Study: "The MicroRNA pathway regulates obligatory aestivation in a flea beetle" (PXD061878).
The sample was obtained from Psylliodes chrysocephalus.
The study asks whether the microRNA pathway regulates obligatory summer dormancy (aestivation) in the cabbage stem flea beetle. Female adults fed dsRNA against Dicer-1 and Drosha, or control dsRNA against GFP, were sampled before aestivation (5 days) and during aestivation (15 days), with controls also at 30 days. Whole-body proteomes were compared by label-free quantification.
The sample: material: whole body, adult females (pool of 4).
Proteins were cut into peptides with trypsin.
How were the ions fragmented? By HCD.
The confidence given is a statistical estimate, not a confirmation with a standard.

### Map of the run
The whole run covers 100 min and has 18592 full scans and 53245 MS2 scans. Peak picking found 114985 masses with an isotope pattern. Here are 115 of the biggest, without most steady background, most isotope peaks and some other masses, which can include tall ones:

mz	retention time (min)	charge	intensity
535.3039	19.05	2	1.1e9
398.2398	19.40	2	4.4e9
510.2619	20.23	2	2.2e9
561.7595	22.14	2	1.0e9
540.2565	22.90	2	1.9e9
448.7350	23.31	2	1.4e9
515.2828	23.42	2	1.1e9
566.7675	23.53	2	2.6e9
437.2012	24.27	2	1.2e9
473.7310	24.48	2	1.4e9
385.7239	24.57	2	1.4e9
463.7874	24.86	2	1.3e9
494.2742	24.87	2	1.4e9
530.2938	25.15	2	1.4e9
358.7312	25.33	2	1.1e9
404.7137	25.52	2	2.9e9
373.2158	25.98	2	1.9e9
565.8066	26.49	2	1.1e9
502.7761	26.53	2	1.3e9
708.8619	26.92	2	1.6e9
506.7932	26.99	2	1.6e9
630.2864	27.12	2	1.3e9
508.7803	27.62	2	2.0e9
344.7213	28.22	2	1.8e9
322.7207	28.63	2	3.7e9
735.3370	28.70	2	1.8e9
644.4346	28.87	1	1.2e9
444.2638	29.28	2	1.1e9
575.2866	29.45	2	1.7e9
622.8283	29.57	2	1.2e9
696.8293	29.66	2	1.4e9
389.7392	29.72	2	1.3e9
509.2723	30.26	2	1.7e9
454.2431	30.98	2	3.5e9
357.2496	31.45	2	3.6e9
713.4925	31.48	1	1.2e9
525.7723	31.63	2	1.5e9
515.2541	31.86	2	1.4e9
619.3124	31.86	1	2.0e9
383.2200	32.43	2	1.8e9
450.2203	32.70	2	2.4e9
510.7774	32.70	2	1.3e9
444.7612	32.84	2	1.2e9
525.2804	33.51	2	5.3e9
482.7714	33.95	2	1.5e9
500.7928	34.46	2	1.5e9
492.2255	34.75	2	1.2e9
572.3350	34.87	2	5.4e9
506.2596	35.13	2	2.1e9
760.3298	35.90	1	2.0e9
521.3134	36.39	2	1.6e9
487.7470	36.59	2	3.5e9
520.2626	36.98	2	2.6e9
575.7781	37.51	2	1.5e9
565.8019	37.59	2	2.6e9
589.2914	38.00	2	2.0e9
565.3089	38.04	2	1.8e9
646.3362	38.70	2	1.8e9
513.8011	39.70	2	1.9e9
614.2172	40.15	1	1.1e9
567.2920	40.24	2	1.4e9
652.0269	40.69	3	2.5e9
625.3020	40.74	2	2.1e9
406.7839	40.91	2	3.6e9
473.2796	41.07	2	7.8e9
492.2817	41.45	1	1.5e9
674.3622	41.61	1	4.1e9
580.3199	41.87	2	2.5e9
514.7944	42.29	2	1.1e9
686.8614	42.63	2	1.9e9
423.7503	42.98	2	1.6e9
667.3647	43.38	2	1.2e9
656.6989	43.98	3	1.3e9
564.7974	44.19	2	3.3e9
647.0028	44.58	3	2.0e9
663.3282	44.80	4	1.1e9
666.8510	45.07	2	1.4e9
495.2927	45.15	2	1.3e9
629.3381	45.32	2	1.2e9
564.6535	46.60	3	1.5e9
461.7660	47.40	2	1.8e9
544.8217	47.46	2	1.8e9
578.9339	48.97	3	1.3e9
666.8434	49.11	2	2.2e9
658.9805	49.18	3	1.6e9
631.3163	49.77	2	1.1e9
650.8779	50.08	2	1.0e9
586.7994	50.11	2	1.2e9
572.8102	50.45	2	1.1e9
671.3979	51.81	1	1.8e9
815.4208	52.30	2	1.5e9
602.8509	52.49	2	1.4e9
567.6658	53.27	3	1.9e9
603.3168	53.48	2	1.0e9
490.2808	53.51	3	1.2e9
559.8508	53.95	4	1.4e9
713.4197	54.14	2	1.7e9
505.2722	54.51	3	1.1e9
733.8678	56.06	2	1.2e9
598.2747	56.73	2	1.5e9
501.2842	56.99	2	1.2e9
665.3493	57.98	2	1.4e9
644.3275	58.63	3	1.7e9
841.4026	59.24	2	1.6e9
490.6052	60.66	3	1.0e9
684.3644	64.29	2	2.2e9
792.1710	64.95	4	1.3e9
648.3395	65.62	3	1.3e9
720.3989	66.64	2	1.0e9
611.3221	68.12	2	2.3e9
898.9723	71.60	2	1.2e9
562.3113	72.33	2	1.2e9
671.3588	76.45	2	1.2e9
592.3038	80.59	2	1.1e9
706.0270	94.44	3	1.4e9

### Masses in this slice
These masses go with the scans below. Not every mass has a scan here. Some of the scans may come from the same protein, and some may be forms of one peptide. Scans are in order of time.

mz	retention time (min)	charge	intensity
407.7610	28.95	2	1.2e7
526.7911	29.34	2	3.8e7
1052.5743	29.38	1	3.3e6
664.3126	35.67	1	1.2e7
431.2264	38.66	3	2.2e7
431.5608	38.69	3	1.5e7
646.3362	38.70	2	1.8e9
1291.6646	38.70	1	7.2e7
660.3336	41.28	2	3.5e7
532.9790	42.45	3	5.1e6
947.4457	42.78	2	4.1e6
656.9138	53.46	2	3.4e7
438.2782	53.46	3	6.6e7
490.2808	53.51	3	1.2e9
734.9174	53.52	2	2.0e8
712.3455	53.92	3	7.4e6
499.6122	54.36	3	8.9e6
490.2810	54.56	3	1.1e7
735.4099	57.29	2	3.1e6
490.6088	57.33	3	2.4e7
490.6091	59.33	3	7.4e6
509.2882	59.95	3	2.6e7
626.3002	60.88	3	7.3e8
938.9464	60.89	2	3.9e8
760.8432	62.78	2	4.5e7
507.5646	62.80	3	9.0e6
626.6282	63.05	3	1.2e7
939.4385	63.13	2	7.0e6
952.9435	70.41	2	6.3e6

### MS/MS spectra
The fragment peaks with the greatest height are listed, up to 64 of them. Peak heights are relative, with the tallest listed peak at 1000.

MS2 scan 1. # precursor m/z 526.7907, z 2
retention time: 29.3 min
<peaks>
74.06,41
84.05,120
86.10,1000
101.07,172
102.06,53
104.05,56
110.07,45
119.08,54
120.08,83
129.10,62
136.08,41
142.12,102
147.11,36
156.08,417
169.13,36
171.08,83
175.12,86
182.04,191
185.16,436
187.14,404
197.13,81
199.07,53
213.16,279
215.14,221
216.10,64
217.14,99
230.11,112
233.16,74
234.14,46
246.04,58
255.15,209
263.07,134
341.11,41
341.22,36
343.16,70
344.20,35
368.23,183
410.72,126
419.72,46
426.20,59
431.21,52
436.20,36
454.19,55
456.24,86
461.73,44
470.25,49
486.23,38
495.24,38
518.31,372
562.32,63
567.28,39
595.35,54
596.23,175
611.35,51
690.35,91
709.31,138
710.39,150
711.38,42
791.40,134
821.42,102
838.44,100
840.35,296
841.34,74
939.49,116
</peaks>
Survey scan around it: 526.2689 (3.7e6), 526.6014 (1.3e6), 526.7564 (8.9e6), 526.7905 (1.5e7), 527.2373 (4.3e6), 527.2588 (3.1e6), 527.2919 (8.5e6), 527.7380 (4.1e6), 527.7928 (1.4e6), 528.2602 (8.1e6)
Candidate: ITQDNILVH
Conf.: 99%
Other possibilities: nothing close
From: Uncharacterized protein (PSYICH_LOCUS2143, A0A9P0CI49)
Fragment assignments: 74.06 = immonium T; 84.05 = immonium Q-NH3; 86.10 = immonium L/I; 101.07 = immonium Q; 110.07 = immonium H; 156.08 = y1; 185.16 = internal LV-CO; 187.14 = a2; 197.13 = b2-H2O; 213.16 = internal LV; 215.14 = b2; 230.11 = internal TQ; 255.15 = y2; 341.22 = internal NIL; 343.16 = internal DNI; 368.23 = y3; 410.72 = y7-H2O 2+; 419.72 = y7 2+; 456.24 = internal DNIL; 461.73 = y8-NH3 2+; 470.25 = y8 2+; 595.35 = y5; 710.39 = y6; 821.42 = y7-NH3; 838.44 = y7; 939.49 = y8

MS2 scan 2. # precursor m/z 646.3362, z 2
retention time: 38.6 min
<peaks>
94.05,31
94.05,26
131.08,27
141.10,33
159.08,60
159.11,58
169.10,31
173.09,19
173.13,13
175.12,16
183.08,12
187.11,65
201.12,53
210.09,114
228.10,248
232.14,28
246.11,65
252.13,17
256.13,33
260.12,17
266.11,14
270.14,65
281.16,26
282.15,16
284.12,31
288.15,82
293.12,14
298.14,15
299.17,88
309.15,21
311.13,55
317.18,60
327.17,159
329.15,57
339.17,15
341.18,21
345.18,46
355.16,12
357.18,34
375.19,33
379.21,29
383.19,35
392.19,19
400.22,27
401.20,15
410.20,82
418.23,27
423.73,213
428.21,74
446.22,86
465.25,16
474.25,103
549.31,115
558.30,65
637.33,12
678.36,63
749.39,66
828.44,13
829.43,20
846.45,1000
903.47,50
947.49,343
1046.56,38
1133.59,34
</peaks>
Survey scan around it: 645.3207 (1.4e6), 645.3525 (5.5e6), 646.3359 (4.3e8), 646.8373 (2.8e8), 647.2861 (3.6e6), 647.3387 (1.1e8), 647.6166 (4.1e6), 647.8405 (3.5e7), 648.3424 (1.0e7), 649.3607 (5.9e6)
Candidate: ASSVTPAEGLFGR
Conf.: 99%
Other possibilities: nothing close
From: Uncharacterized protein (PSYICH_LOCUS2143, A0A9P0CI49)
Fragment assignments: 131.08 = a2; 141.10 = internal PA-CO; 159.08 = b2; 159.11 = internal SV-CO; 169.10 = internal PA; 173.13 = internal VT-CO; 175.12 = y1; 187.11 = internal SV; 201.12 = internal VT; 228.10 = b3-H2O; 232.14 = y2; 246.11 = b3; 252.13 = internal TPA-H2O; 270.14 = internal TPA; 288.15 = internal SVT; 298.14 = internal PAE; 317.18 = a4; 327.17 = b4-H2O; 345.18 = b4; 355.16 = internal PAEG; 375.19 = internal SSVT; 379.21 = y3; 418.23 = a5; 423.73 = y8 2+; 428.21 = b5-H2O; 446.22 = b5; 465.25 = y9-H2O 2+; 474.25 = y9 2+; 549.31 = y5; 558.30 = y11-H2O 2+; 637.33 = parent-H2O 2+; 678.36 = y6; 749.39 = y7; 828.44 = y8-H2O; 829.43 = y8-NH3; 846.45 = y8; 947.49 = y9; 1046.56 = y10; 1133.59 = y11

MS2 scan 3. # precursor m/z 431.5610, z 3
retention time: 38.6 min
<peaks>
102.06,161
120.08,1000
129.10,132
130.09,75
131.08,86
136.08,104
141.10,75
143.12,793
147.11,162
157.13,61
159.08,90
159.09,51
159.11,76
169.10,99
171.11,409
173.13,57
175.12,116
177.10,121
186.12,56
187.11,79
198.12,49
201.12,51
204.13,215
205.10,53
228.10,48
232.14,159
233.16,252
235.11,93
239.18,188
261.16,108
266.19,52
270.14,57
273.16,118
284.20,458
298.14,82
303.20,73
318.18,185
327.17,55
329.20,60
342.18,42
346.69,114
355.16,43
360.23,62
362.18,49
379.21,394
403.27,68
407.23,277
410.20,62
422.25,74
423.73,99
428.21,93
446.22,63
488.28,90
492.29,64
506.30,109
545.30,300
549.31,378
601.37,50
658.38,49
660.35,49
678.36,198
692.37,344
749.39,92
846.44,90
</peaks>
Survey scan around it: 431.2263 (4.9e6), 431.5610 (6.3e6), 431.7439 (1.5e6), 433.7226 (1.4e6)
Candidate: ASSVTPAEGLFGR as its M+1 isotope
Conf.: 99%
Other possibilities: nothing close
From: Uncharacterized protein (PSYICH_LOCUS2143, A0A9P0CI49)
Fragment assignments: 102.06 = immonium E; 120.08 = immonium F; 131.08 = a2; 159.08 = b2; 175.12 = y1; 228.10 = b3-H2O; 232.14 = y2; 270.14 = internal TPA; 298.14 = internal PAE; 318.18 = internal GLF; 327.17 = b4-H2O; 355.16 = internal PAEG; 362.18 = y3-NH3; 379.21 = y3; 423.73 = y8 2+; 428.21 = b5-H2O; 446.22 = b5; 492.29 = y4; 549.31 = y5; 660.35 = y6-H2O; 678.36 = y6; 749.39 = y7; 846.44 = y8

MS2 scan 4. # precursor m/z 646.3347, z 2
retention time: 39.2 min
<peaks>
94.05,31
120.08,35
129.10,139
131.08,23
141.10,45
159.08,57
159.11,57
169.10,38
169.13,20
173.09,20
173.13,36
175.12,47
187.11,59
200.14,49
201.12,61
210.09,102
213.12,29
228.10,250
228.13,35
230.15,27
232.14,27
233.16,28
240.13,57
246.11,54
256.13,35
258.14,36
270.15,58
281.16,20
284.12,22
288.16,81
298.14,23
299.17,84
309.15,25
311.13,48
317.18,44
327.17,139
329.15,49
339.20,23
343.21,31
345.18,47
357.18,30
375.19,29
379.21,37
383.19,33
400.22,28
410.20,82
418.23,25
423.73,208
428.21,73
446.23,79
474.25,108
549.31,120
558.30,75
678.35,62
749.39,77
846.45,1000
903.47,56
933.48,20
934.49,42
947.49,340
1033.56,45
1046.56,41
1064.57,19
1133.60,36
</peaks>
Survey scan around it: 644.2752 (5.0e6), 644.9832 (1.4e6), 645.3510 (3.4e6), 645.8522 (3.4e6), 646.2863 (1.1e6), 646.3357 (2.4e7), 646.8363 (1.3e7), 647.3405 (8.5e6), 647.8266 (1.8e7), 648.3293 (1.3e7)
Same precursor as scan 2. The peaks in common include scan 2's y6, y7, y8, y8 2+, y9, y9 2+, y10 and y11.
Candidate: ASSVTPAEGLFGR
Conf.: 99%
Other possibilities: nothing close
From: Uncharacterized protein (PSYICH_LOCUS2143, A0A9P0CI49)
Fragment assignments: 120.08 = immonium F; 131.08 = a2; 141.10 = internal PA-CO; 159.08 = b2; 159.11 = internal SV-CO; 169.10 = internal PA; 173.13 = internal VT-CO; 175.12 = y1; 187.11 = internal SV; 201.12 = internal VT; 228.10 = b3-H2O; 232.14 = y2; 246.11 = b3; 270.15 = internal TPA; 288.16 = internal SVT; 298.14 = internal PAE; 317.18 = a4; 327.17 = b4-H2O; 345.18 = b4; 375.19 = internal SSVT; 379.21 = y3; 418.23 = a5; 423.73 = y8 2+; 428.21 = b5-H2O; 446.23 = b5; 474.25 = y9 2+; 549.31 = y5; 558.30 = y11-H2O 2+; 678.35 = y6; 749.39 = y7; 846.45 = y8; 947.49 = y9; 1046.56 = y10; 1133.60 = y11

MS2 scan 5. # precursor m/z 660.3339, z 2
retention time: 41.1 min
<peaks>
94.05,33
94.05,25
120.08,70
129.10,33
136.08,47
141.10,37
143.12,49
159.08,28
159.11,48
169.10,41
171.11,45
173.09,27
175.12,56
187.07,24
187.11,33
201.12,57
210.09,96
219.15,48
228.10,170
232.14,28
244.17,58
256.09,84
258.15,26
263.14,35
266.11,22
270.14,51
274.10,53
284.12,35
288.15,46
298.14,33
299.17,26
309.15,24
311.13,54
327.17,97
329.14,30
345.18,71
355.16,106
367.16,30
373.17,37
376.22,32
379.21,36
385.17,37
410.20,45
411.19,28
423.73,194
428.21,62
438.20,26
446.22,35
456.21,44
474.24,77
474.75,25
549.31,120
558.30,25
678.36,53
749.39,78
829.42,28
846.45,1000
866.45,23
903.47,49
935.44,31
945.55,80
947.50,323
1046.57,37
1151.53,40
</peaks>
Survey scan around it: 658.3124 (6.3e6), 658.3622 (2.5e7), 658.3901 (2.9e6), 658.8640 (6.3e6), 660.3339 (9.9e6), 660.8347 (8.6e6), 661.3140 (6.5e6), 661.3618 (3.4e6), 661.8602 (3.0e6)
Candidate: AS[+27.9949]SVTPAEGLFGR
Conf.: 35%
Other possibilities: ASS[+27.9949]VTPAEGLFGR 30%; [+27.9949]-ASSVTPAEGLFGR 25%
From: Uncharacterized protein (PSYICH_LOCUS2143, A0A9P0CI49)
Fragment assignments (best match): 120.08 = immonium F; 141.10 = internal PA-CO; 143.12 = internal GL-CO; 159.08 = a2; 159.11 = internal SV-CO; 169.10 = internal PA; 171.11 = internal GL; 175.12 = y1; 187.07 = b2; 187.11 = internal SV; 201.12 = internal VT; 232.14 = y2; 256.09 = b3-H2O; 270.14 = internal TPA; 274.10 = b3; 288.15 = internal SVT; 298.14 = internal PAE; 345.18 = a4; 355.16 = b4-H2O; 373.17 = b4; 379.21 = y3; 423.73 = y8 2+; 456.21 = b5-H2O; 549.31 = y5; 558.30 = y11-H2O 2+; 678.36 = y6; 749.39 = y7; 829.42 = y8-NH3; 846.45 = y8; 947.50 = y9; 1046.57 = y10

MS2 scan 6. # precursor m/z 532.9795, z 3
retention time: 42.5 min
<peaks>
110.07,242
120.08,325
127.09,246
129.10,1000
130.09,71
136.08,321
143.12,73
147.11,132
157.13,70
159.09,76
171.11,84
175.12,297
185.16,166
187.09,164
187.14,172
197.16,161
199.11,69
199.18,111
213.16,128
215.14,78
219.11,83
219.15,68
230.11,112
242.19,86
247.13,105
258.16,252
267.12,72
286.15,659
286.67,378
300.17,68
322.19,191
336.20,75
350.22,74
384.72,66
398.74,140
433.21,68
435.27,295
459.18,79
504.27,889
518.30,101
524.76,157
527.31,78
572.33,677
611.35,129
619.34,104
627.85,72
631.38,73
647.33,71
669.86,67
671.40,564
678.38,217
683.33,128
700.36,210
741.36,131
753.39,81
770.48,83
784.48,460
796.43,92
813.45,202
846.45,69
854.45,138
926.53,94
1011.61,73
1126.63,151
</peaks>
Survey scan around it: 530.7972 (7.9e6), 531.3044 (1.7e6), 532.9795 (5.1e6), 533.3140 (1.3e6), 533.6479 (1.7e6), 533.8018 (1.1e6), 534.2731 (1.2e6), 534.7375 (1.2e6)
Candidate: KITQDNILVHIFR
Conf.: 99%
Other possibilities: nothing close
From: Uncharacterized protein (PSYICH_LOCUS2143, A0A9P0CI49)
Fragment assignments: 110.07 = immonium H; 120.08 = immonium F; 175.12 = y1; 185.16 = internal LV-CO; 187.14 = internal IT-CO; 213.16 = internal LV; 215.14 = internal IT; 230.11 = internal TQ; 242.19 = b2; 286.67 = y4 2+; 322.19 = y2; 336.20 = y5 2+; 350.22 = internal LVH; 435.27 = y3; 459.18 = internal TQDN; 527.31 = parent-NH3 3+; 572.33 = y4; 619.34 = y10-NH3 2+; 627.85 = y10 2+; 669.86 = y11-NH3 2+; 671.40 = y5; 678.38 = y11 2+; 683.33 = b6-NH3; 700.36 = b6; 784.48 = y6; 813.45 = b7; 926.53 = b8; 1011.61 = y8; 1126.63 = y9

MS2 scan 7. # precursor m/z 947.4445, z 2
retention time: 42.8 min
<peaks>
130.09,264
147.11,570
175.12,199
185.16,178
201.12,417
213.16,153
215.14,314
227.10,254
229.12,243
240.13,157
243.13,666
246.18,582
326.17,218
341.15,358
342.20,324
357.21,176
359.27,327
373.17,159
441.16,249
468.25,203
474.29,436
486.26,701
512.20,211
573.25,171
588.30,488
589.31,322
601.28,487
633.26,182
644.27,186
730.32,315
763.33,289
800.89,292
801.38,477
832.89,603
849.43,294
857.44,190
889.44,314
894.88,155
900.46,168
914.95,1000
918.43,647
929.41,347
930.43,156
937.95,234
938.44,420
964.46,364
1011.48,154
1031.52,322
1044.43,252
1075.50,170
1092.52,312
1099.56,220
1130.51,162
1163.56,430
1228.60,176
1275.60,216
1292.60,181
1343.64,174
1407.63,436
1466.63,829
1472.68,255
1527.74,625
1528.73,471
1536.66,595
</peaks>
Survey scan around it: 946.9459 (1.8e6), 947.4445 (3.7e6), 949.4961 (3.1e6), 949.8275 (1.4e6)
Candidate: DLKEDEAQDLM[+15.9949]DDIVK as its M+1 isotope
Conf.: 99%
Other possibilities: nothing close
From: Uncharacterized protein (PSYICH_LOCUS2143, A0A9P0CI49)
Fragment assignments: 130.09 = y1-NH3; 147.11 = y1; 185.16 = internal IV-CO; 201.12 = a2; 213.16 = internal IV; 229.12 = b2; 246.18 = y2; 357.21 = b3; 359.27 = y3; 373.17 = internal KED; 468.25 = b4-H2O; 474.29 = y4; 486.26 = b4; 589.31 = y5; 601.28 = b5; 644.27 = b11-NH3 2+; 730.32 = b6; 800.89 = y14-CH4SO 2+; 832.89 = y14 2+; 849.43 = y7; 857.44 = y15-CH4SO 2+; 889.44 = y15 2+; 900.46 = y8-CH4SO; 914.95 = parent-CH4SO 2+; 929.41 = b8; 964.46 = y8; 1075.50 = y9-NH3; 1092.52 = y9; 1099.56 = y10-CH4SO; 1163.56 = y10; 1228.60 = y11-CH4SO; 1292.60 = y11; 1343.64 = y12-CH4SO; 1407.63 = y12; 1472.68 = y13-CH4SO; 1536.66 = y13

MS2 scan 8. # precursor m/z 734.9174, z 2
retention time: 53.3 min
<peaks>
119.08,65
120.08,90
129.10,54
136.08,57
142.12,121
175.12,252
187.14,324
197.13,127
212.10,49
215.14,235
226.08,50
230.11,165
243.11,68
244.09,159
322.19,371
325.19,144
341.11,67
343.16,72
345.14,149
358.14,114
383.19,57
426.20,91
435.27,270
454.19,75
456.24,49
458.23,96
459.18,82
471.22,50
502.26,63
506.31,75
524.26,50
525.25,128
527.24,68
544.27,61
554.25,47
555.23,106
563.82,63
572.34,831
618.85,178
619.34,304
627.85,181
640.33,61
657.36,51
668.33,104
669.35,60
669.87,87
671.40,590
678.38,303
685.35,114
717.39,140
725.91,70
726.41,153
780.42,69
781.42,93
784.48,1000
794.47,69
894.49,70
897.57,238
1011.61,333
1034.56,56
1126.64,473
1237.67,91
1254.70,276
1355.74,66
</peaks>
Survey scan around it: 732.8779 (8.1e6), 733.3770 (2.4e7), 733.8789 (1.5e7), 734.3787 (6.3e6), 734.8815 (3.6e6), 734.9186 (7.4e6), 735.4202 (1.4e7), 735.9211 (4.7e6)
Compared with scan 6, the neutral mass is about 128.10 Da lighter. The peaks in common include that scan's y2, y3, y5, y6, y8, y9, y10 2+ and y11 2+. Moved by the same mass: scan 6's b7 to 685.35 (b6 here).
Candidate: ITQDNILVHIFR
Conf.: 99%
Other possibilities: nothing close
From: Uncharacterized protein (PSYICH_LOCUS2143, A0A9P0CI49)
Fragment assignments: 120.08 = immonium F; 175.12 = y1; 187.14 = a2; 197.13 = b2-H2O; 212.10 = internal TQ-H2O; 215.14 = b2; 230.11 = internal TQ; 244.09 = internal QD; 322.19 = y2; 325.19 = b3-H2O; 343.16 = internal DNI; 345.14 = internal TQD; 358.14 = internal QDN; 435.27 = y3; 456.24 = internal DNIL; 458.23 = b4; 471.22 = internal QDNI; 506.31 = y8 2+; 554.25 = b5-H2O; 563.82 = y9 2+; 618.85 = y10-H2O 2+; 619.34 = y10-NH3 2+; 627.85 = y10 2+; 657.36 = a6; 668.33 = b6-NH3; 669.87 = y11-NH3 2+; 671.40 = y5; 678.38 = y11 2+; 685.35 = b6; 725.91 = parent-H2O 2+; 726.41 = parent-NH3 2+; 780.42 = b7-H2O; 784.48 = y6; 897.57 = y7; 1011.61 = y8; 1034.56 = b9; 1126.64 = y9; 1237.67 = y10-NH3; 1254.70 = y10; 1355.74 = y11

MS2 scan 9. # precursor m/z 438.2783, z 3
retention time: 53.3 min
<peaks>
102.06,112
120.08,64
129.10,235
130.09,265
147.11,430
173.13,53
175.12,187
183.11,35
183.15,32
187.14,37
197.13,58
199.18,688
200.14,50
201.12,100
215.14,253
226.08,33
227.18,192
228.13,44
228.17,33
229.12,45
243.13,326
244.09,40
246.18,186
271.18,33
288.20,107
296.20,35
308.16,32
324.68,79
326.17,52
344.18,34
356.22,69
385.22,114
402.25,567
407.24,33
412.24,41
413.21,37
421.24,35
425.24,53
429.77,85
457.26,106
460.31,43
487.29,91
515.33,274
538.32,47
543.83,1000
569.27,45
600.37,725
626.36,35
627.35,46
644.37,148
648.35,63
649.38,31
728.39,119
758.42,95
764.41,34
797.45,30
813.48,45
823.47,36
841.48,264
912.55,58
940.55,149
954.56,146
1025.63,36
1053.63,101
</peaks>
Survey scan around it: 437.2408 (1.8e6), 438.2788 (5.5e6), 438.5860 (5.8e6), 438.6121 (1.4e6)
Candidate: ILLDRIETLVK
Conf.: 99%
Other possibilities: nothing close
From: Uncharacterized protein (PSYICH_LOCUS2143, A0A9P0CI49)
Fragment assignments: 102.06 = immonium E; 129.10 = y1-H2O; 130.09 = y1-NH3; 147.11 = y1; 187.14 = internal TL-CO; 197.13 = internal TL-H2O; 199.18 = a2; 201.12 = internal LD-CO; 215.14 = internal TL; 227.18 = b2; 229.12 = internal LD; 246.18 = y2; 326.17 = internal IET-H2O; 344.18 = internal IET; 385.22 = internal LDR; 429.77 = y7 2+; 460.31 = y4; 487.29 = y8 2+; 543.83 = y9 2+; 600.37 = y10 2+; 954.56 = b8
Probably co-isolated: LEITVNELNIR, 3+, precursor 438.59. Ions: 175.12 = y1; 243.13 = b2; 288.20 = y2; 356.22 = b3; 402.25 = y3; 457.26 = b4; 515.33 = y4; 644.37 = y5; 758.42 = y6

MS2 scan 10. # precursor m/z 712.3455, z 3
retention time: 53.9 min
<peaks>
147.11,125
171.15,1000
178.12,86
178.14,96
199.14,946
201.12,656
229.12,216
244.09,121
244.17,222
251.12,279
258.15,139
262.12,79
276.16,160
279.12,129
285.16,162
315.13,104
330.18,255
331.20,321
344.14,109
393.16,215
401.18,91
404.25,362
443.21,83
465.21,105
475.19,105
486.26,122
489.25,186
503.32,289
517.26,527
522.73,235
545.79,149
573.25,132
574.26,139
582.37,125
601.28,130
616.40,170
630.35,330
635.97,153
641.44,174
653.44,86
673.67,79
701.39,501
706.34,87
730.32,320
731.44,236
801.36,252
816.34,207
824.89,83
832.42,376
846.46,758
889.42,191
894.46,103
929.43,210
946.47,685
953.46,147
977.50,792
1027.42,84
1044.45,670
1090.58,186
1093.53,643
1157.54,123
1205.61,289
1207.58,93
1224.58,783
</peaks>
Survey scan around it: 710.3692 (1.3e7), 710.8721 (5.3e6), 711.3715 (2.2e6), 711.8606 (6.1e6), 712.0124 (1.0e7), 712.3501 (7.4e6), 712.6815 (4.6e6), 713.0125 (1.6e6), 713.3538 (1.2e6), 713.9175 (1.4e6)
Candidate: DLKEDEAQDLMDDIVKEK as its M+1 isotope
Conf.: 99%
Other possibilities: nothing close
From: Uncharacterized protein (PSYICH_LOCUS2143, A0A9P0CI49)
Fragment assignments: 147.11 = y1; 201.12 = a2; 229.12 = b2; 244.09 = internal QD; 258.15 = y2-H2O; 276.16 = y2; 315.13 = internal AQD; 344.14 = internal DDI; 401.18 = b7 2+; 404.25 = y3; 443.21 = internal DDIV; 465.21 = b8 2+; 475.19 = internal DLMD; 486.26 = b4; 489.25 = y8 2+; 503.32 = y4; 522.73 = b9 2+; 545.79 = y9 2+; 601.28 = b5; 616.40 = y5; 635.97 = y16 3+; 673.67 = y17 3+; 706.34 = parent-NH3 3+; 730.32 = b6; 801.36 = b7; 824.89 = y14 2+; 846.46 = y7; 889.42 = y15 2+; 929.43 = b8; 953.46 = y16 2+; 977.50 = y8; 1027.42 = b9-NH3; 1044.45 = b9; 1090.58 = y9; 1157.54 = b10; 1205.61 = y10

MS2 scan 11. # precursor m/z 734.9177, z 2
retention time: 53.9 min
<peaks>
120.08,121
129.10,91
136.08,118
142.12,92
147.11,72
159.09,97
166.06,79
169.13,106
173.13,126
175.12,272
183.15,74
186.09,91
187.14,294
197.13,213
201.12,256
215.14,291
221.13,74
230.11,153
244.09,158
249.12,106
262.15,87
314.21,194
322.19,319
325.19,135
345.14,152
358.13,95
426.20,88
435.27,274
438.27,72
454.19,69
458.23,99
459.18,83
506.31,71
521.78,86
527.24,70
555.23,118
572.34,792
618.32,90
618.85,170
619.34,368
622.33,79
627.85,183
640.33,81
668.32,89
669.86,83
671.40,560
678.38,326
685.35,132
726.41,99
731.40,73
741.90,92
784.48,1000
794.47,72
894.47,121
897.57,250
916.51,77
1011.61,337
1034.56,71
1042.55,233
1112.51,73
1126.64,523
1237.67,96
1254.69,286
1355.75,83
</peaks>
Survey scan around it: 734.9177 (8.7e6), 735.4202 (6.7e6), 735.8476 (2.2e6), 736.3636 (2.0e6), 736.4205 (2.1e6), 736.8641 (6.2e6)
Same precursor as scan 8. Recurring here: scan 8's y7, y8, y8 2+, y9, y10, y10 2+, y11 and y11 2+.
Candidate: ITQDNILVHIFR
Conf.: 99%
Other possibilities: nothing close
From: Uncharacterized protein (PSYICH_LOCUS2143, A0A9P0CI49)
Fragment assignments: 120.08 = immonium F; 175.12 = y1; 187.14 = a2; 197.13 = b2-H2O; 215.14 = b2; 230.11 = internal TQ; 244.09 = internal QD; 322.19 = y2; 325.19 = b3-H2O; 345.14 = internal TQD; 358.13 = internal QDN; 435.27 = y3; 458.23 = b4; 506.31 = y8 2+; 572.34 = y4; 618.85 = y10-H2O 2+; 619.34 = y10-NH3 2+; 627.85 = y10 2+; 668.32 = b6-NH3; 669.86 = y11-NH3 2+; 671.40 = y5; 678.38 = y11 2+; 685.35 = b6; 726.41 = parent-NH3 2+; 784.48 = y6; 897.57 = y7; 1011.61 = y8; 1034.56 = b9; 1126.64 = y9; 1237.67 = y10-NH3; 1254.69 = y10; 1355.75 = y11

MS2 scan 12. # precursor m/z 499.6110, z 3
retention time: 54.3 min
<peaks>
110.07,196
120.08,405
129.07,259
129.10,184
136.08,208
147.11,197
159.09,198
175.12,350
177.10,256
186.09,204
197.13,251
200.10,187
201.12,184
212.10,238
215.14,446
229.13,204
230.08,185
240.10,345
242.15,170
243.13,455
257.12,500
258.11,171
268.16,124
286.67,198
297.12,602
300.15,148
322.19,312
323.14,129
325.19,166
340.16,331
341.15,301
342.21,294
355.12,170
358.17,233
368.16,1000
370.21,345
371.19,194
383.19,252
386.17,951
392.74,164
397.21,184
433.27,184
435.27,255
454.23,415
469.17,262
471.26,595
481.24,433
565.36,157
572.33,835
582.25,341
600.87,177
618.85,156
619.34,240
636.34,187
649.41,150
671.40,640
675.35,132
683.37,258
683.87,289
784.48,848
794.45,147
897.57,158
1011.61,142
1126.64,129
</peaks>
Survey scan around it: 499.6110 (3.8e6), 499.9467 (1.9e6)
Candidate: [+27.9949]-ITQDNILVHIFR
Conf.: 40%
Other possibilities: IT[+27.9949]QDNILVHIFR 35%
From: Uncharacterized protein (PSYICH_LOCUS2143, A0A9P0CI49), if the peptide is right
Fragment assignments (best match): 110.07 = immonium H; 120.08 = immonium F; 175.12 = y1; 215.14 = a2; 243.13 = b2; 286.67 = y4 2+; 322.19 = y2; 371.19 = b3; 392.74 = y6 2+; 435.27 = y3; 572.33 = y4; 582.25 = b5-H2O; 618.85 = y10-H2O 2+; 619.34 = y10-NH3 2+; 671.40 = y5; 784.48 = y6; 897.57 = y7; 1011.61 = y8; 1126.64 = y9

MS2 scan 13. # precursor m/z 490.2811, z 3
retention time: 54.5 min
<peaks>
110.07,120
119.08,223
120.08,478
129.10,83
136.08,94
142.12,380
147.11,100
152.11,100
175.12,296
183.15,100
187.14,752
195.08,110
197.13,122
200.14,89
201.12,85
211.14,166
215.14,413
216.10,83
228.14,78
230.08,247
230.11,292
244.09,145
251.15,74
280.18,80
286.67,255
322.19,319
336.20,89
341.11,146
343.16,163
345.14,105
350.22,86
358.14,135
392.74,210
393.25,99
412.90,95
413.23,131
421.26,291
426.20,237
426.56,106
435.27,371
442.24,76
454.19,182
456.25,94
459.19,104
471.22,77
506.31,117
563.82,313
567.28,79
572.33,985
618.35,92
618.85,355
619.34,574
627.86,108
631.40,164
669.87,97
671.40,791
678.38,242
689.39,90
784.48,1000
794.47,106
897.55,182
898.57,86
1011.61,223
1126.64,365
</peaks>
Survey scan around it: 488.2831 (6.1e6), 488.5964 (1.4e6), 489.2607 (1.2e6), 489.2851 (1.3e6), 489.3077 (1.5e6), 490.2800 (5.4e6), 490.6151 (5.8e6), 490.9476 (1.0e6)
The same neutral mass as scan 11, in a different charge state. Recurring here: that scan's y4, y5, y6, y8, y8 2+, y9, y10 2+ and y11 2+.
Candidate: ITQDNILVHIFR
Conf.: 99%
Other possibilities: nothing close
From: Uncharacterized protein (PSYICH_LOCUS2143, A0A9P0CI49)
Fragment assignments: 110.07 = immonium H; 120.08 = immonium F; 175.12 = y1; 187.14 = a2; 197.13 = b2-H2O; 200.14 = internal NI-CO; 215.14 = b2; 216.10 = internal QD-CO; 228.14 = internal NI; 230.08 = internal DN; 230.11 = internal TQ; 244.09 = internal QD; 251.15 = internal HI; 286.67 = y4 2+; 322.19 = y2; 336.20 = y5 2+; 343.16 = internal DNI; 345.14 = internal TQD; 350.22 = internal LVH; 358.14 = internal QDN; 392.74 = y6 2+; 435.27 = y3; 456.25 = internal DNIL; 459.19 = internal TQDN; 506.31 = y8 2+; 563.82 = y9 2+; 572.33 = y4; 618.85 = y10-H2O 2+; 619.34 = y10-NH3 2+; 627.86 = y10 2+; 669.87 = y11-NH3 2+; 671.40 = y5; 678.38 = y11 2+; 784.48 = y6; 1011.61 = y8; 1126.64 = y9

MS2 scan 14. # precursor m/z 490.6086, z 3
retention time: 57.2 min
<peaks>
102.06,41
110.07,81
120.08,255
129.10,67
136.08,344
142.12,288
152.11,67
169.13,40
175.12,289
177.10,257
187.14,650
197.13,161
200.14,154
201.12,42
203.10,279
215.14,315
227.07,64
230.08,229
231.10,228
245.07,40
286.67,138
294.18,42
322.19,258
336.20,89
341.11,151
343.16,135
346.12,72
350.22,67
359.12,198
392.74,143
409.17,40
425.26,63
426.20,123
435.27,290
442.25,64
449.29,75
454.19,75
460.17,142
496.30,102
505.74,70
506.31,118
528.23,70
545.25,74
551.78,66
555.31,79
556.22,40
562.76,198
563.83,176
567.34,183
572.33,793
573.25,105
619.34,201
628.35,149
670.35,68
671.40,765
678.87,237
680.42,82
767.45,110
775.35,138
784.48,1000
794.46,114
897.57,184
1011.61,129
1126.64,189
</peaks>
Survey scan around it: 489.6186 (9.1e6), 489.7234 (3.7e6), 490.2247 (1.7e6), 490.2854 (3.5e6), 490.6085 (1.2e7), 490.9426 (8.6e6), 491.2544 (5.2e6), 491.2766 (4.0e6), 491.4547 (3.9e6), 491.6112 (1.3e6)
Compared with scan 13, the neutral mass is about 0.98 Da heavier. Shared peaks include that scan's y5, y5 2+, y6, y6 2+, y8, y8 2+, y9 and y9 2+. Shifted by that mass, divided by the ion's charge: that scan's y10 2+ to 628.35, y11 2+ to 678.87.
Candidate: ITQ[+0.9840]DNILVHIFR
Conf.: 99%
Other possibilities: nothing close
From: Uncharacterized protein (PSYICH_LOCUS2143, A0A9P0CI49)
Fragment assignments: 110.07 = immonium H; 120.08 = immonium F; 175.12 = y1; 187.14 = a2; 197.13 = b2-H2O; 203.10 = internal TQ[+0.9840]-CO; 215.14 = b2; 230.08 = internal DN; 231.10 = internal TQ[+0.9840]; 245.07 = internal Q[+0.9840]D; 286.67 = y4 2+; 322.19 = y2; 336.20 = y5 2+; 343.16 = internal DNI; 346.12 = internal TQ[+0.9840]D; 350.22 = internal LVH; 359.12 = internal Q[+0.9840]DN; 392.74 = y6 2+; 435.27 = y3; 449.29 = y7 2+; 460.17 = internal TQ[+0.9840]DN; 506.31 = y8 2+; 545.25 = a5; 555.31 = y4-NH3; 556.22 = b5-NH3; 563.83 = y9 2+; 572.33 = y4; 573.25 = b5; 619.34 = y10-H2O 2+; 628.35 = y10 2+; 670.35 = y11-NH3 2+; 671.40 = y5; 678.87 = y11 2+; 784.48 = y6; 897.57 = y7; 1011.61 = y8; 1126.64 = y9

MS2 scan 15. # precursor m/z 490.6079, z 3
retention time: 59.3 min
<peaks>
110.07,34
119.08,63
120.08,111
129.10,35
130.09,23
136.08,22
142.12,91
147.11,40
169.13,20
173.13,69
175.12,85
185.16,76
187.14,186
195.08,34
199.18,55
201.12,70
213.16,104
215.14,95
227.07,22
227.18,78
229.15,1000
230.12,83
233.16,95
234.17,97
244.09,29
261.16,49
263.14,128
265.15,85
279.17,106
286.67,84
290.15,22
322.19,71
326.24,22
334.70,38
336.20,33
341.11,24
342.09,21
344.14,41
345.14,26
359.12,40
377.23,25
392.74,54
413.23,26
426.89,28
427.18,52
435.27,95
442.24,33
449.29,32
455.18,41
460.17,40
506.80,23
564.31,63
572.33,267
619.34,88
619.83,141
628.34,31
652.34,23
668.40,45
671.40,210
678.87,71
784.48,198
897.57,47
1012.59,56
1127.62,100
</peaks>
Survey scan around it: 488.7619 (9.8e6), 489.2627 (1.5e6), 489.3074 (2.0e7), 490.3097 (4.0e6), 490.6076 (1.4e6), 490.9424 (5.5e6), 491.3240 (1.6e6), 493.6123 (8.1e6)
The same precursor as scan 14, but 2 min later. A modification may sit on another residue here, which would move the fragments between the two sites. Shared peaks include that scan's y5, y5 2+, y6, y6 2+, y7, y7 2+, y10 2+ and y11 2+.
Candidate: ITQDN[+0.9840]ILVHIFR
Conf.: 99%
Other possibilities: nothing close
From: Uncharacterized protein (PSYICH_LOCUS2143, A0A9P0CI49)
Fragment assignments: 110.07 = immonium H; 120.08 = immonium F; 175.12 = y1; 185.16 = internal LV-CO; 187.14 = a2; 199.18 = internal IL-CO; 213.16 = internal LV; 215.14 = b2; 227.18 = internal IL; 233.16 = internal IF-CO; 244.09 = internal QD; 261.16 = internal IF; 286.67 = y4 2+; 322.19 = y2; 326.24 = internal ILV; 336.20 = y5 2+; 344.14 = internal DN[+0.9840]I; 345.14 = internal TQD; 359.12 = internal QDN[+0.9840]; 392.74 = y6 2+; 435.27 = y3; 449.29 = y7 2+; 460.17 = internal TQDN[+0.9840]; 506.80 = y8 2+; 564.31 = y9 2+; 572.33 = y4; 619.34 = y10-H2O 2+; 619.83 = y10-NH3 2+; 628.34 = y10 2+; 671.40 = y5; 678.87 = y11 2+; 784.48 = y6; 897.57 = y7; 1012.59 = y8; 1127.62 = y9

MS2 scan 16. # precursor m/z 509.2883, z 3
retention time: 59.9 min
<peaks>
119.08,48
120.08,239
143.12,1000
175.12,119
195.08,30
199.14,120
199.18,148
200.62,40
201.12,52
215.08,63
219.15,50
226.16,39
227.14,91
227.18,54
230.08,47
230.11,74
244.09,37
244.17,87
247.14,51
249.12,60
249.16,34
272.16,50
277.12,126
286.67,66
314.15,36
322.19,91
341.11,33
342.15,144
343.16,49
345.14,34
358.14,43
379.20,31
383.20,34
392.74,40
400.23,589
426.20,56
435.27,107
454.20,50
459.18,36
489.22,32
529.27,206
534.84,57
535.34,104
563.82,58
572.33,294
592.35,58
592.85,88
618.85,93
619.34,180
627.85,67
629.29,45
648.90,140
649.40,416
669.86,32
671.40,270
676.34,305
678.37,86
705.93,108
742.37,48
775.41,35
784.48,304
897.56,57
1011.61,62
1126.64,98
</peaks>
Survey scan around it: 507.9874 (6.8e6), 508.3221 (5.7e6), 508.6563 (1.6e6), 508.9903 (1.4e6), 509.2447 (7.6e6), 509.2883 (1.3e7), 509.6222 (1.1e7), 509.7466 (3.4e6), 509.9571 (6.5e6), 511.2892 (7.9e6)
Against scan 13, this peptide measures about 57.02 Da heavier. The peaks in common include that scan's y5, y6, y6 2+, y8, y9, y9 2+, y10 2+ and y11 2+. Shifted by that mass: scan 13's b2 to 272.16.
Candidate: [+57.0215]-ITQDNILVHIFR
Conf.: 85%
Other possibilities: nothing close
From: Uncharacterized protein (PSYICH_LOCUS2143, A0A9P0CI49)
Fragment assignments: 120.08 = immonium F; 143.12 = a1; 175.12 = y1; 199.18 = internal IL-CO; 227.18 = internal IL; 230.08 = internal DN; 230.11 = internal TQ; 244.09 = internal QD; 244.17 = a2; 272.16 = b2; 286.67 = y4 2+; 322.19 = y2; 343.16 = internal DNI; 345.14 = internal TQD; 358.14 = internal QDN; 392.74 = y6 2+; 435.27 = y3; 459.18 = internal TQDN; 563.82 = y9 2+; 572.33 = y4; 618.85 = y10-H2O 2+; 619.34 = y10-NH3 2+; 627.85 = y10 2+; 629.29 = b5; 669.86 = y11-NH3 2+; 671.40 = y5; 678.37 = y11 2+; 742.37 = b6; 784.48 = y6; 897.56 = y7; 1011.61 = y8; 1126.64 = y9

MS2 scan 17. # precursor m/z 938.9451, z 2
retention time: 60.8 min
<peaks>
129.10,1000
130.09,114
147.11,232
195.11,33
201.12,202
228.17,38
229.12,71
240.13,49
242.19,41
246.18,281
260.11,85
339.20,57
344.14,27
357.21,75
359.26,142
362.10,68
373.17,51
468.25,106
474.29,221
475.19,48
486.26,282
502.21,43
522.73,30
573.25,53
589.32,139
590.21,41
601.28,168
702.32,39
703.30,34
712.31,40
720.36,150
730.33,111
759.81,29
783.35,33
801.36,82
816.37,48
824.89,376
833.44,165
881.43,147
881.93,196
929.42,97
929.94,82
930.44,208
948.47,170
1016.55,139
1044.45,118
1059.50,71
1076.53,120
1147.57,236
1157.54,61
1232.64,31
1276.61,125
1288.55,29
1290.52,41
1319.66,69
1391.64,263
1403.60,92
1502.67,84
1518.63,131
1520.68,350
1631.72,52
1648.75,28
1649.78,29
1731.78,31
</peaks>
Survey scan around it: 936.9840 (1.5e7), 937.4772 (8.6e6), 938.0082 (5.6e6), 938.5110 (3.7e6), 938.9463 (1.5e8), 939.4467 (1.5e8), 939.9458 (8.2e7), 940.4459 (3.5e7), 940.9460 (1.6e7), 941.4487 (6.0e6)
Candidate: DLKEDEAQDLMDDIVK
Conf.: 99%
Other possibilities: nothing close
From: Uncharacterized protein (PSYICH_LOCUS2143, A0A9P0CI49)
Fragment assignments: 129.10 = y1-H2O; 130.09 = y1-NH3; 147.11 = y1; 201.12 = a2; 228.17 = y2-H2O; 229.12 = b2; 242.19 = internal LK; 246.18 = y2; 339.20 = b3-H2O; 344.14 = internal DDI; 357.21 = b3; 359.26 = y3; 362.10 = internal MDD; 373.17 = internal KED; 468.25 = b4-H2O; 474.29 = y4; 475.19 = internal DLMD; 486.26 = b4; 502.21 = internal KEDE; 522.73 = b9 2+; 589.32 = y5; 601.28 = b5; 712.31 = b6-H2O; 720.36 = y6; 730.33 = b6; 759.81 = b13 2+; 783.35 = b7-H2O; 801.36 = b7; 816.37 = b14 2+; 824.89 = y14 2+; 833.44 = y7; 881.43 = y15 2+; 881.93 = y15 2+ isotope; 929.42 = b8; 929.94 = parent-H2O 2+; 930.44 = parent-NH3 2+; 948.47 = y8; 1044.45 = b9; 1059.50 = y9-NH3; 1076.53 = y9; 1147.57 = y10; 1157.54 = b10; 1276.61 = y11; 1391.64 = y12; 1403.60 = b12; 1502.67 = y13-H2O; 1518.63 = b13; 1520.68 = y13; 1631.72 = b14

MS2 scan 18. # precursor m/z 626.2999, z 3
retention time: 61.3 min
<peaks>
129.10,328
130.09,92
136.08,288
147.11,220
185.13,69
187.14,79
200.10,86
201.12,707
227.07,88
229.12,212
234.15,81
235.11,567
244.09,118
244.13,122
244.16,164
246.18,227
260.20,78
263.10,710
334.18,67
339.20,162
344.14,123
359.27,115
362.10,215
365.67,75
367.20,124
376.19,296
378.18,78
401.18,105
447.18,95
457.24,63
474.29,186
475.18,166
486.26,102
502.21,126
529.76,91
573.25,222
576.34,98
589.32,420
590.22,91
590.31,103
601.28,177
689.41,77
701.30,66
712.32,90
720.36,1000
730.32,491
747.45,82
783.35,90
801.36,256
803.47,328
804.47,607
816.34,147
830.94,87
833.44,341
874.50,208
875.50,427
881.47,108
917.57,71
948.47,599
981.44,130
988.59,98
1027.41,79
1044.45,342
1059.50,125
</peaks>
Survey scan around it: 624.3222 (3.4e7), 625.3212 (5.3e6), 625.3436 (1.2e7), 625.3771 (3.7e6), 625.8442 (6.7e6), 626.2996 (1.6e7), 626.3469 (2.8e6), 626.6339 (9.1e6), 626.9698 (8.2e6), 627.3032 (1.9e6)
Same neutral mass as scan 17, in a different charge state. The peaks in common include that scan's y1, y2, y3, y4, y5, y6, y7 and y8.
Candidate: DLKEDEAQDLMDDIVK
Conf.: 99%
Other possibilities: nothing close
From: Uncharacterized protein (PSYICH_LOCUS2143, A0A9P0CI49)
Fragment assignments: 129.10 = y1-H2O; 130.09 = y1-NH3; 147.11 = y1; 200.10 = internal AQ; 201.12 = a2; 229.12 = b2; 244.09 = internal QD; 246.18 = y2; 339.20 = b3-H2O; 344.14 = internal DDI; 359.27 = y3; 362.10 = internal MDD; 365.67 = b6 2+; 401.18 = b7 2+; 474.29 = y4; 475.18 = internal DLMD; 486.26 = b4; 529.76 = y9-H2O 2+; 589.32 = y5; 601.28 = b5; 712.32 = b6-H2O; 720.36 = y6; 730.32 = b6; 783.35 = b7-H2O; 801.36 = b7; 833.44 = y7; 948.47 = y8; 1027.41 = b9-NH3; 1044.45 = b9; 1059.50 = y9-NH3

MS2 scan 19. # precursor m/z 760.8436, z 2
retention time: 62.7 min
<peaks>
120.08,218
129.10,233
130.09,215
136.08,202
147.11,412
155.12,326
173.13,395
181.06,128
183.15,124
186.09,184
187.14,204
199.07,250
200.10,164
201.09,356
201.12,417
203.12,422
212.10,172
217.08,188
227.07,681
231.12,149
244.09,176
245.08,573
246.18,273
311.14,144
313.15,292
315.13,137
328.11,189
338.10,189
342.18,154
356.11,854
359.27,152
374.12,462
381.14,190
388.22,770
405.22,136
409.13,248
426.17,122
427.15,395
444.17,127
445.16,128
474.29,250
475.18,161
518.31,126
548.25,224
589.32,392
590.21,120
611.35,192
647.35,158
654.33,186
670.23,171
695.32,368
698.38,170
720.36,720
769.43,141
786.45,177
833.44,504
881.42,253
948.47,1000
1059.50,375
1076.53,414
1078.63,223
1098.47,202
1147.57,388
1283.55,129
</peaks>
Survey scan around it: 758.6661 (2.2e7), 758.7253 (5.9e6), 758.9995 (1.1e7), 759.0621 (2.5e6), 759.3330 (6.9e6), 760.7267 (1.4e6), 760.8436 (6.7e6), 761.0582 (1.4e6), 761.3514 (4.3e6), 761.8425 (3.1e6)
Against scan 17, this peptide measures about 356.20 Da lighter. Shared peaks include scan 17's y3, y4, y5, y6, y7, y8, y9 and y10. Shifted by that mass: scan 17's b5 to 245.08 (b2 here), b6 to 374.12 (b3 here), b7 to 445.16 (b4 here).
Candidate: EDEAQDLMDDIVK
Conf.: 99%
Other possibilities: nothing close
From: Uncharacterized protein (PSYICH_LOCUS2143, A0A9P0CI49)
Fragment assignments: 129.10 = y1-H2O; 130.09 = y1-NH3; 147.11 = y1; 200.10 = internal AQ; 201.09 = internal EA; 217.08 = a2; 227.07 = b2-H2O; 244.09 = internal QD; 245.08 = b2; 246.18 = y2; 315.13 = internal AQD; 356.11 = b3-H2O; 359.27 = y3; 374.12 = b3; 427.15 = b4-H2O; 444.17 = internal DEAQ; 445.16 = b4; 474.29 = y4; 475.18 = internal DLMD; 589.32 = y5; 670.23 = b6-H2O; 720.36 = y6; 833.44 = y7; 948.47 = y8; 1059.50 = y9-NH3; 1076.53 = y9; 1147.57 = y10

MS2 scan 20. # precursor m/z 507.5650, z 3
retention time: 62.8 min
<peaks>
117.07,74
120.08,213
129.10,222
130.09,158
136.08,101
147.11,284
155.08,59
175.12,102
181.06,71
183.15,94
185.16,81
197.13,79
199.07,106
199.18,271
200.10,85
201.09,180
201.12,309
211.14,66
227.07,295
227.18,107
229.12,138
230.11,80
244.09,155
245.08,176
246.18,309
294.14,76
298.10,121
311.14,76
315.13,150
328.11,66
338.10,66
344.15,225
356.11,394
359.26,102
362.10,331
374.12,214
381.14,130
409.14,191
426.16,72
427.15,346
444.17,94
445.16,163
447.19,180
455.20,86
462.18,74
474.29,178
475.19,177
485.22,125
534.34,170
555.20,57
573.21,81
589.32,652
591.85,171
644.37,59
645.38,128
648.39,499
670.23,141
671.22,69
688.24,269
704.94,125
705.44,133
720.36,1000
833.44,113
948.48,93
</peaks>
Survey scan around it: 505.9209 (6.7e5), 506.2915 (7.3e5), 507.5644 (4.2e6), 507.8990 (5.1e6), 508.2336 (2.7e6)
The same neutral mass as scan 19, at another charge and at about the same time. The peaks in common include that scan's y1, y2, y3, y4, y5, y6, y7 and y8.
Candidate: EDEAQDLMDDIVK
Conf.: 99%
Other possibilities: nothing close
From: Uncharacterized protein (PSYICH_LOCUS2143, A0A9P0CI49)
Fragment assignments: 129.10 = y1-H2O; 130.09 = y1-NH3; 147.11 = y1; 200.10 = internal AQ; 201.09 = internal EA; 201.12 = internal DL-CO; 227.07 = b2-H2O; 229.12 = internal DL; 244.09 = internal QD; 245.08 = b2; 246.18 = y2; 315.13 = internal AQD; 344.15 = internal DDI; 356.11 = b3-H2O; 359.26 = y3; 362.10 = internal MDD; 374.12 = b3; 427.15 = b4-H2O; 444.17 = internal DEAQ; 445.16 = b4; 474.29 = y4; 475.19 = internal DLMD; 555.20 = b5-H2O; 573.21 = b5; 589.32 = y5; 670.23 = b6-H2O; 688.24 = b6; 720.36 = y6; 833.44 = y7; 948.48 = y8

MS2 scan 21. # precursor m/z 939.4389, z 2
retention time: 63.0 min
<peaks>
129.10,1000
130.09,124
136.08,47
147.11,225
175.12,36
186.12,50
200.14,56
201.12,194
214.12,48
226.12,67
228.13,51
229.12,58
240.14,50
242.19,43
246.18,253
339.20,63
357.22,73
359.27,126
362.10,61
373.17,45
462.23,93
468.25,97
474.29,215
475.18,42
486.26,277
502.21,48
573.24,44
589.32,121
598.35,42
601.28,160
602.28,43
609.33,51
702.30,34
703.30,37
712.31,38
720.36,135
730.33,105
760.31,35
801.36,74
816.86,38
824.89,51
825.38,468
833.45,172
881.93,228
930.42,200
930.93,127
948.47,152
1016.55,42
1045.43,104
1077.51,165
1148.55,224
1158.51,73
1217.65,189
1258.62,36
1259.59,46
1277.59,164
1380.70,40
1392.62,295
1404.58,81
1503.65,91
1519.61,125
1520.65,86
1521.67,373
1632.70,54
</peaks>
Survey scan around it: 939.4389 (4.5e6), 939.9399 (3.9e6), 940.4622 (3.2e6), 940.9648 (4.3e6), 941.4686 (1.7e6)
Against scan 18, this peptide measures about 0.99 Da heavier. The peaks in common include scan 18's y1, y2, y3, y4, y5, y6, y7 and y8. Shifted by that mass: that scan's b9 to 1045.43.
Candidate: DLKEDEAQ[+0.9840]DLMDDIVK
Conf.: 99%
Other possibilities: nothing close
From: Uncharacterized protein (PSYICH_LOCUS2143, A0A9P0CI49)
Fragment assignments: 129.10 = y1-H2O; 130.09 = y1-NH3; 147.11 = y1; 201.12 = a2; 229.12 = b2; 242.19 = internal LK; 246.18 = y2; 339.20 = b3-H2O; 357.22 = b3; 359.27 = y3; 362.10 = internal MDD; 373.17 = internal KED; 468.25 = b4-H2O; 474.29 = y4; 475.18 = internal DLMD; 486.26 = b4; 502.21 = internal KEDE; 589.32 = y5; 601.28 = b5; 712.31 = b6-H2O; 720.36 = y6; 730.33 = b6; 760.31 = b13 2+; 801.36 = b7; 825.38 = y14 2+; 833.45 = y7; 881.93 = y15 2+; 930.93 = parent-NH3 2+; 948.47 = y8; 1045.43 = b9; 1077.51 = y9; 1148.55 = y10; 1158.51 = b10; 1259.59 = y11-H2O; 1277.59 = y11; 1392.62 = y12; 1404.58 = b12; 1503.65 = y13-H2O; 1519.61 = b13; 1521.67 = y13; 1632.70 = b14

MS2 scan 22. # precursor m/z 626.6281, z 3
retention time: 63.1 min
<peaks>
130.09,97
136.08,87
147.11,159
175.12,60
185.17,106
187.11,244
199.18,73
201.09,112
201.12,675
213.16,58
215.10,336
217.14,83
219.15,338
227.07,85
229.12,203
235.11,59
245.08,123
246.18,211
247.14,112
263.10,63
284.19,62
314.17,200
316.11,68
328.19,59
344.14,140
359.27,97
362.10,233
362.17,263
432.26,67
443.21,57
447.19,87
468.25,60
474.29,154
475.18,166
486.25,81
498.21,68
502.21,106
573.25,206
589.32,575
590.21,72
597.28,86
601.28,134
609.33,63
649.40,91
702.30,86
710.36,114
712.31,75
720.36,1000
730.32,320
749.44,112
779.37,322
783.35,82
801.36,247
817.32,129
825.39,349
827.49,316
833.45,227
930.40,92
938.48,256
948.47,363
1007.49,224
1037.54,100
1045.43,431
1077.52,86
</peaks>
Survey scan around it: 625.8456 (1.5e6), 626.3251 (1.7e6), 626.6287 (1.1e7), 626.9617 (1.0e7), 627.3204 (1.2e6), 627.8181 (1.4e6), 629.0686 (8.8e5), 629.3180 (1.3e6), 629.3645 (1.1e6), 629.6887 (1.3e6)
The same neutral mass as scan 21, in a different charge state and at about the same time. The peaks in common include that scan's y2, y3, y4, y5, y6, y7, y8 and y9.
Candidate: DLKEDEAQ[+0.9840]DLMDDIVK
Conf.: 99%
Other possibilities: nothing close
From: Uncharacterized protein (PSYICH_LOCUS2143, A0A9P0CI49)
Fragment assignments: 130.09 = y1-NH3; 147.11 = y1; 185.17 = internal IV-CO; 201.12 = a2; 213.16 = internal IV; 227.07 = internal ED-H2O; 229.12 = b2; 245.08 = internal ED; 246.18 = y2; 316.11 = internal DEA; 328.19 = internal DIV; 344.14 = internal DDI; 359.27 = y3; 362.10 = internal MDD; 443.21 = internal DDIV; 468.25 = b4-H2O; 474.29 = y4; 475.18 = internal DLMD; 486.25 = b4; 502.21 = internal KEDE; 589.32 = y5; 601.28 = b5; 712.31 = b6-H2O; 720.36 = y6; 730.32 = b6; 783.35 = b7-H2O; 801.36 = b7; 833.45 = y7; 930.40 = b8; 948.47 = y8; 1045.43 = b9; 1077.52 = y9

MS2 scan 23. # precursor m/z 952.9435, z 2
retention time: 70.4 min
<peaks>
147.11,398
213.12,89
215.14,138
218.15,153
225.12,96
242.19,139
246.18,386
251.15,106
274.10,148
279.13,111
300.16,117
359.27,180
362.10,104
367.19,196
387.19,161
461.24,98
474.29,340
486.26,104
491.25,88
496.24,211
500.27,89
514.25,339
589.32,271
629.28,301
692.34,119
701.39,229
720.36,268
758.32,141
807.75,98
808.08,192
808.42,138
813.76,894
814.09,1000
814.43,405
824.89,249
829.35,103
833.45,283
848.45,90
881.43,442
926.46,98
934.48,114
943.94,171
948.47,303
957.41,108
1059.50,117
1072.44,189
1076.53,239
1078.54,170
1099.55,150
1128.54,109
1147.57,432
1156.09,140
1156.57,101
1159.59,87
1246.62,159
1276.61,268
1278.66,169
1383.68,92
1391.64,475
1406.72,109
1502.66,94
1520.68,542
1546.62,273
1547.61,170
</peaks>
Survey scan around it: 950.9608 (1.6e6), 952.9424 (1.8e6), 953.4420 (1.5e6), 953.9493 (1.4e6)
Candidate: unknown

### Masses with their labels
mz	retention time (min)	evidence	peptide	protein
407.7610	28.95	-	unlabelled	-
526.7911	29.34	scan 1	ITQDNILVH	Uncharacterized protein (A0A9P0CI49)
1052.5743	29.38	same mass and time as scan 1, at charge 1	ITQDNILVH	Uncharacterized protein (A0A9P0CI49)
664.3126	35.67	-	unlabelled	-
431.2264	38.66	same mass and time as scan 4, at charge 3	ASSVTPAEGLFGR	Uncharacterized protein (A0A9P0CI49)
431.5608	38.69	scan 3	ASSVTPAEGLFGR as its M+1 isotope	Uncharacterized protein (A0A9P0CI49)
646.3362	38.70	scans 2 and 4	ASSVTPAEGLFGR	Uncharacterized protein (A0A9P0CI49)
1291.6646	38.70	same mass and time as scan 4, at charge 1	ASSVTPAEGLFGR	Uncharacterized protein (A0A9P0CI49)
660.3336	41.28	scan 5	AS[+27.9949]SVTPAEGLFGR (site uncertain)	Uncharacterized protein (A0A9P0CI49)
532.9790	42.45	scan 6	KITQDNILVHIFR	Uncharacterized protein (A0A9P0CI49)
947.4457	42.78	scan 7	DLKEDEAQDLM[+15.9949]DDIVK as its M+1 isotope	Uncharacterized protein (A0A9P0CI49)
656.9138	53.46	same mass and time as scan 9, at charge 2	ILLDRIETLVK	Uncharacterized protein (A0A9P0CI49)
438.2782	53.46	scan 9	ILLDRIETLVK	Uncharacterized protein (A0A9P0CI49)
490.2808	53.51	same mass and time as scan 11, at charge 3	ITQDNILVHIFR	Uncharacterized protein (A0A9P0CI49)
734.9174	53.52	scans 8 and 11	ITQDNILVHIFR	Uncharacterized protein (A0A9P0CI49)
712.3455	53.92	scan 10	DLKEDEAQDLMDDIVKEK as its M+1 isotope	Uncharacterized protein (A0A9P0CI49)
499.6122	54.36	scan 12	[+27.9949]-ITQDNILVHIFR (only a guess)	Uncharacterized protein (A0A9P0CI49), if the peptide is right
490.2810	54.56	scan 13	ITQDNILVHIFR	Uncharacterized protein (A0A9P0CI49)
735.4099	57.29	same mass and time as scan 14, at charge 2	ITQ[+0.9840]DNILVHIFR	Uncharacterized protein (A0A9P0CI49)
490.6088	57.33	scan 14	ITQ[+0.9840]DNILVHIFR	Uncharacterized protein (A0A9P0CI49)
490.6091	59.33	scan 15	ITQDN[+0.9840]ILVHIFR	Uncharacterized protein (A0A9P0CI49)
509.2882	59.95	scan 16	[+57.0215]-ITQDNILVHIFR	Uncharacterized protein (A0A9P0CI49)
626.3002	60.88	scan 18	DLKEDEAQDLMDDIVK	Uncharacterized protein (A0A9P0CI49)
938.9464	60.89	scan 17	DLKEDEAQDLMDDIVK	Uncharacterized protein (A0A9P0CI49)
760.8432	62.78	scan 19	EDEAQDLMDDIVK	Uncharacterized protein (A0A9P0CI49)
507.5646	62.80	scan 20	EDEAQDLMDDIVK	Uncharacterized protein (A0A9P0CI49)
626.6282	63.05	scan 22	DLKEDEAQ[+0.9840]DLMDDIVK	Uncharacterized protein (A0A9P0CI49)
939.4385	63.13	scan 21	DLKEDEAQ[+0.9840]DLMDDIVK	Uncharacterized protein (A0A9P0CI49)
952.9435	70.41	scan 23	unlabelled	-

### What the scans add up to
- Scans 1, 2, 3, 4, 5, 6, 7, 8, 9, 10, 11, 13, 14, 15, 16, 17, 18, 19, 20, 21 and 22: 8 peptides of Uncharacterized protein (PSYICH_LOCUS2143, A0A9P0CI49). These scans cover residues 96-108, 121-131, 154-171 and 189-201 of its 372 residues. Scan 12 may belong here too.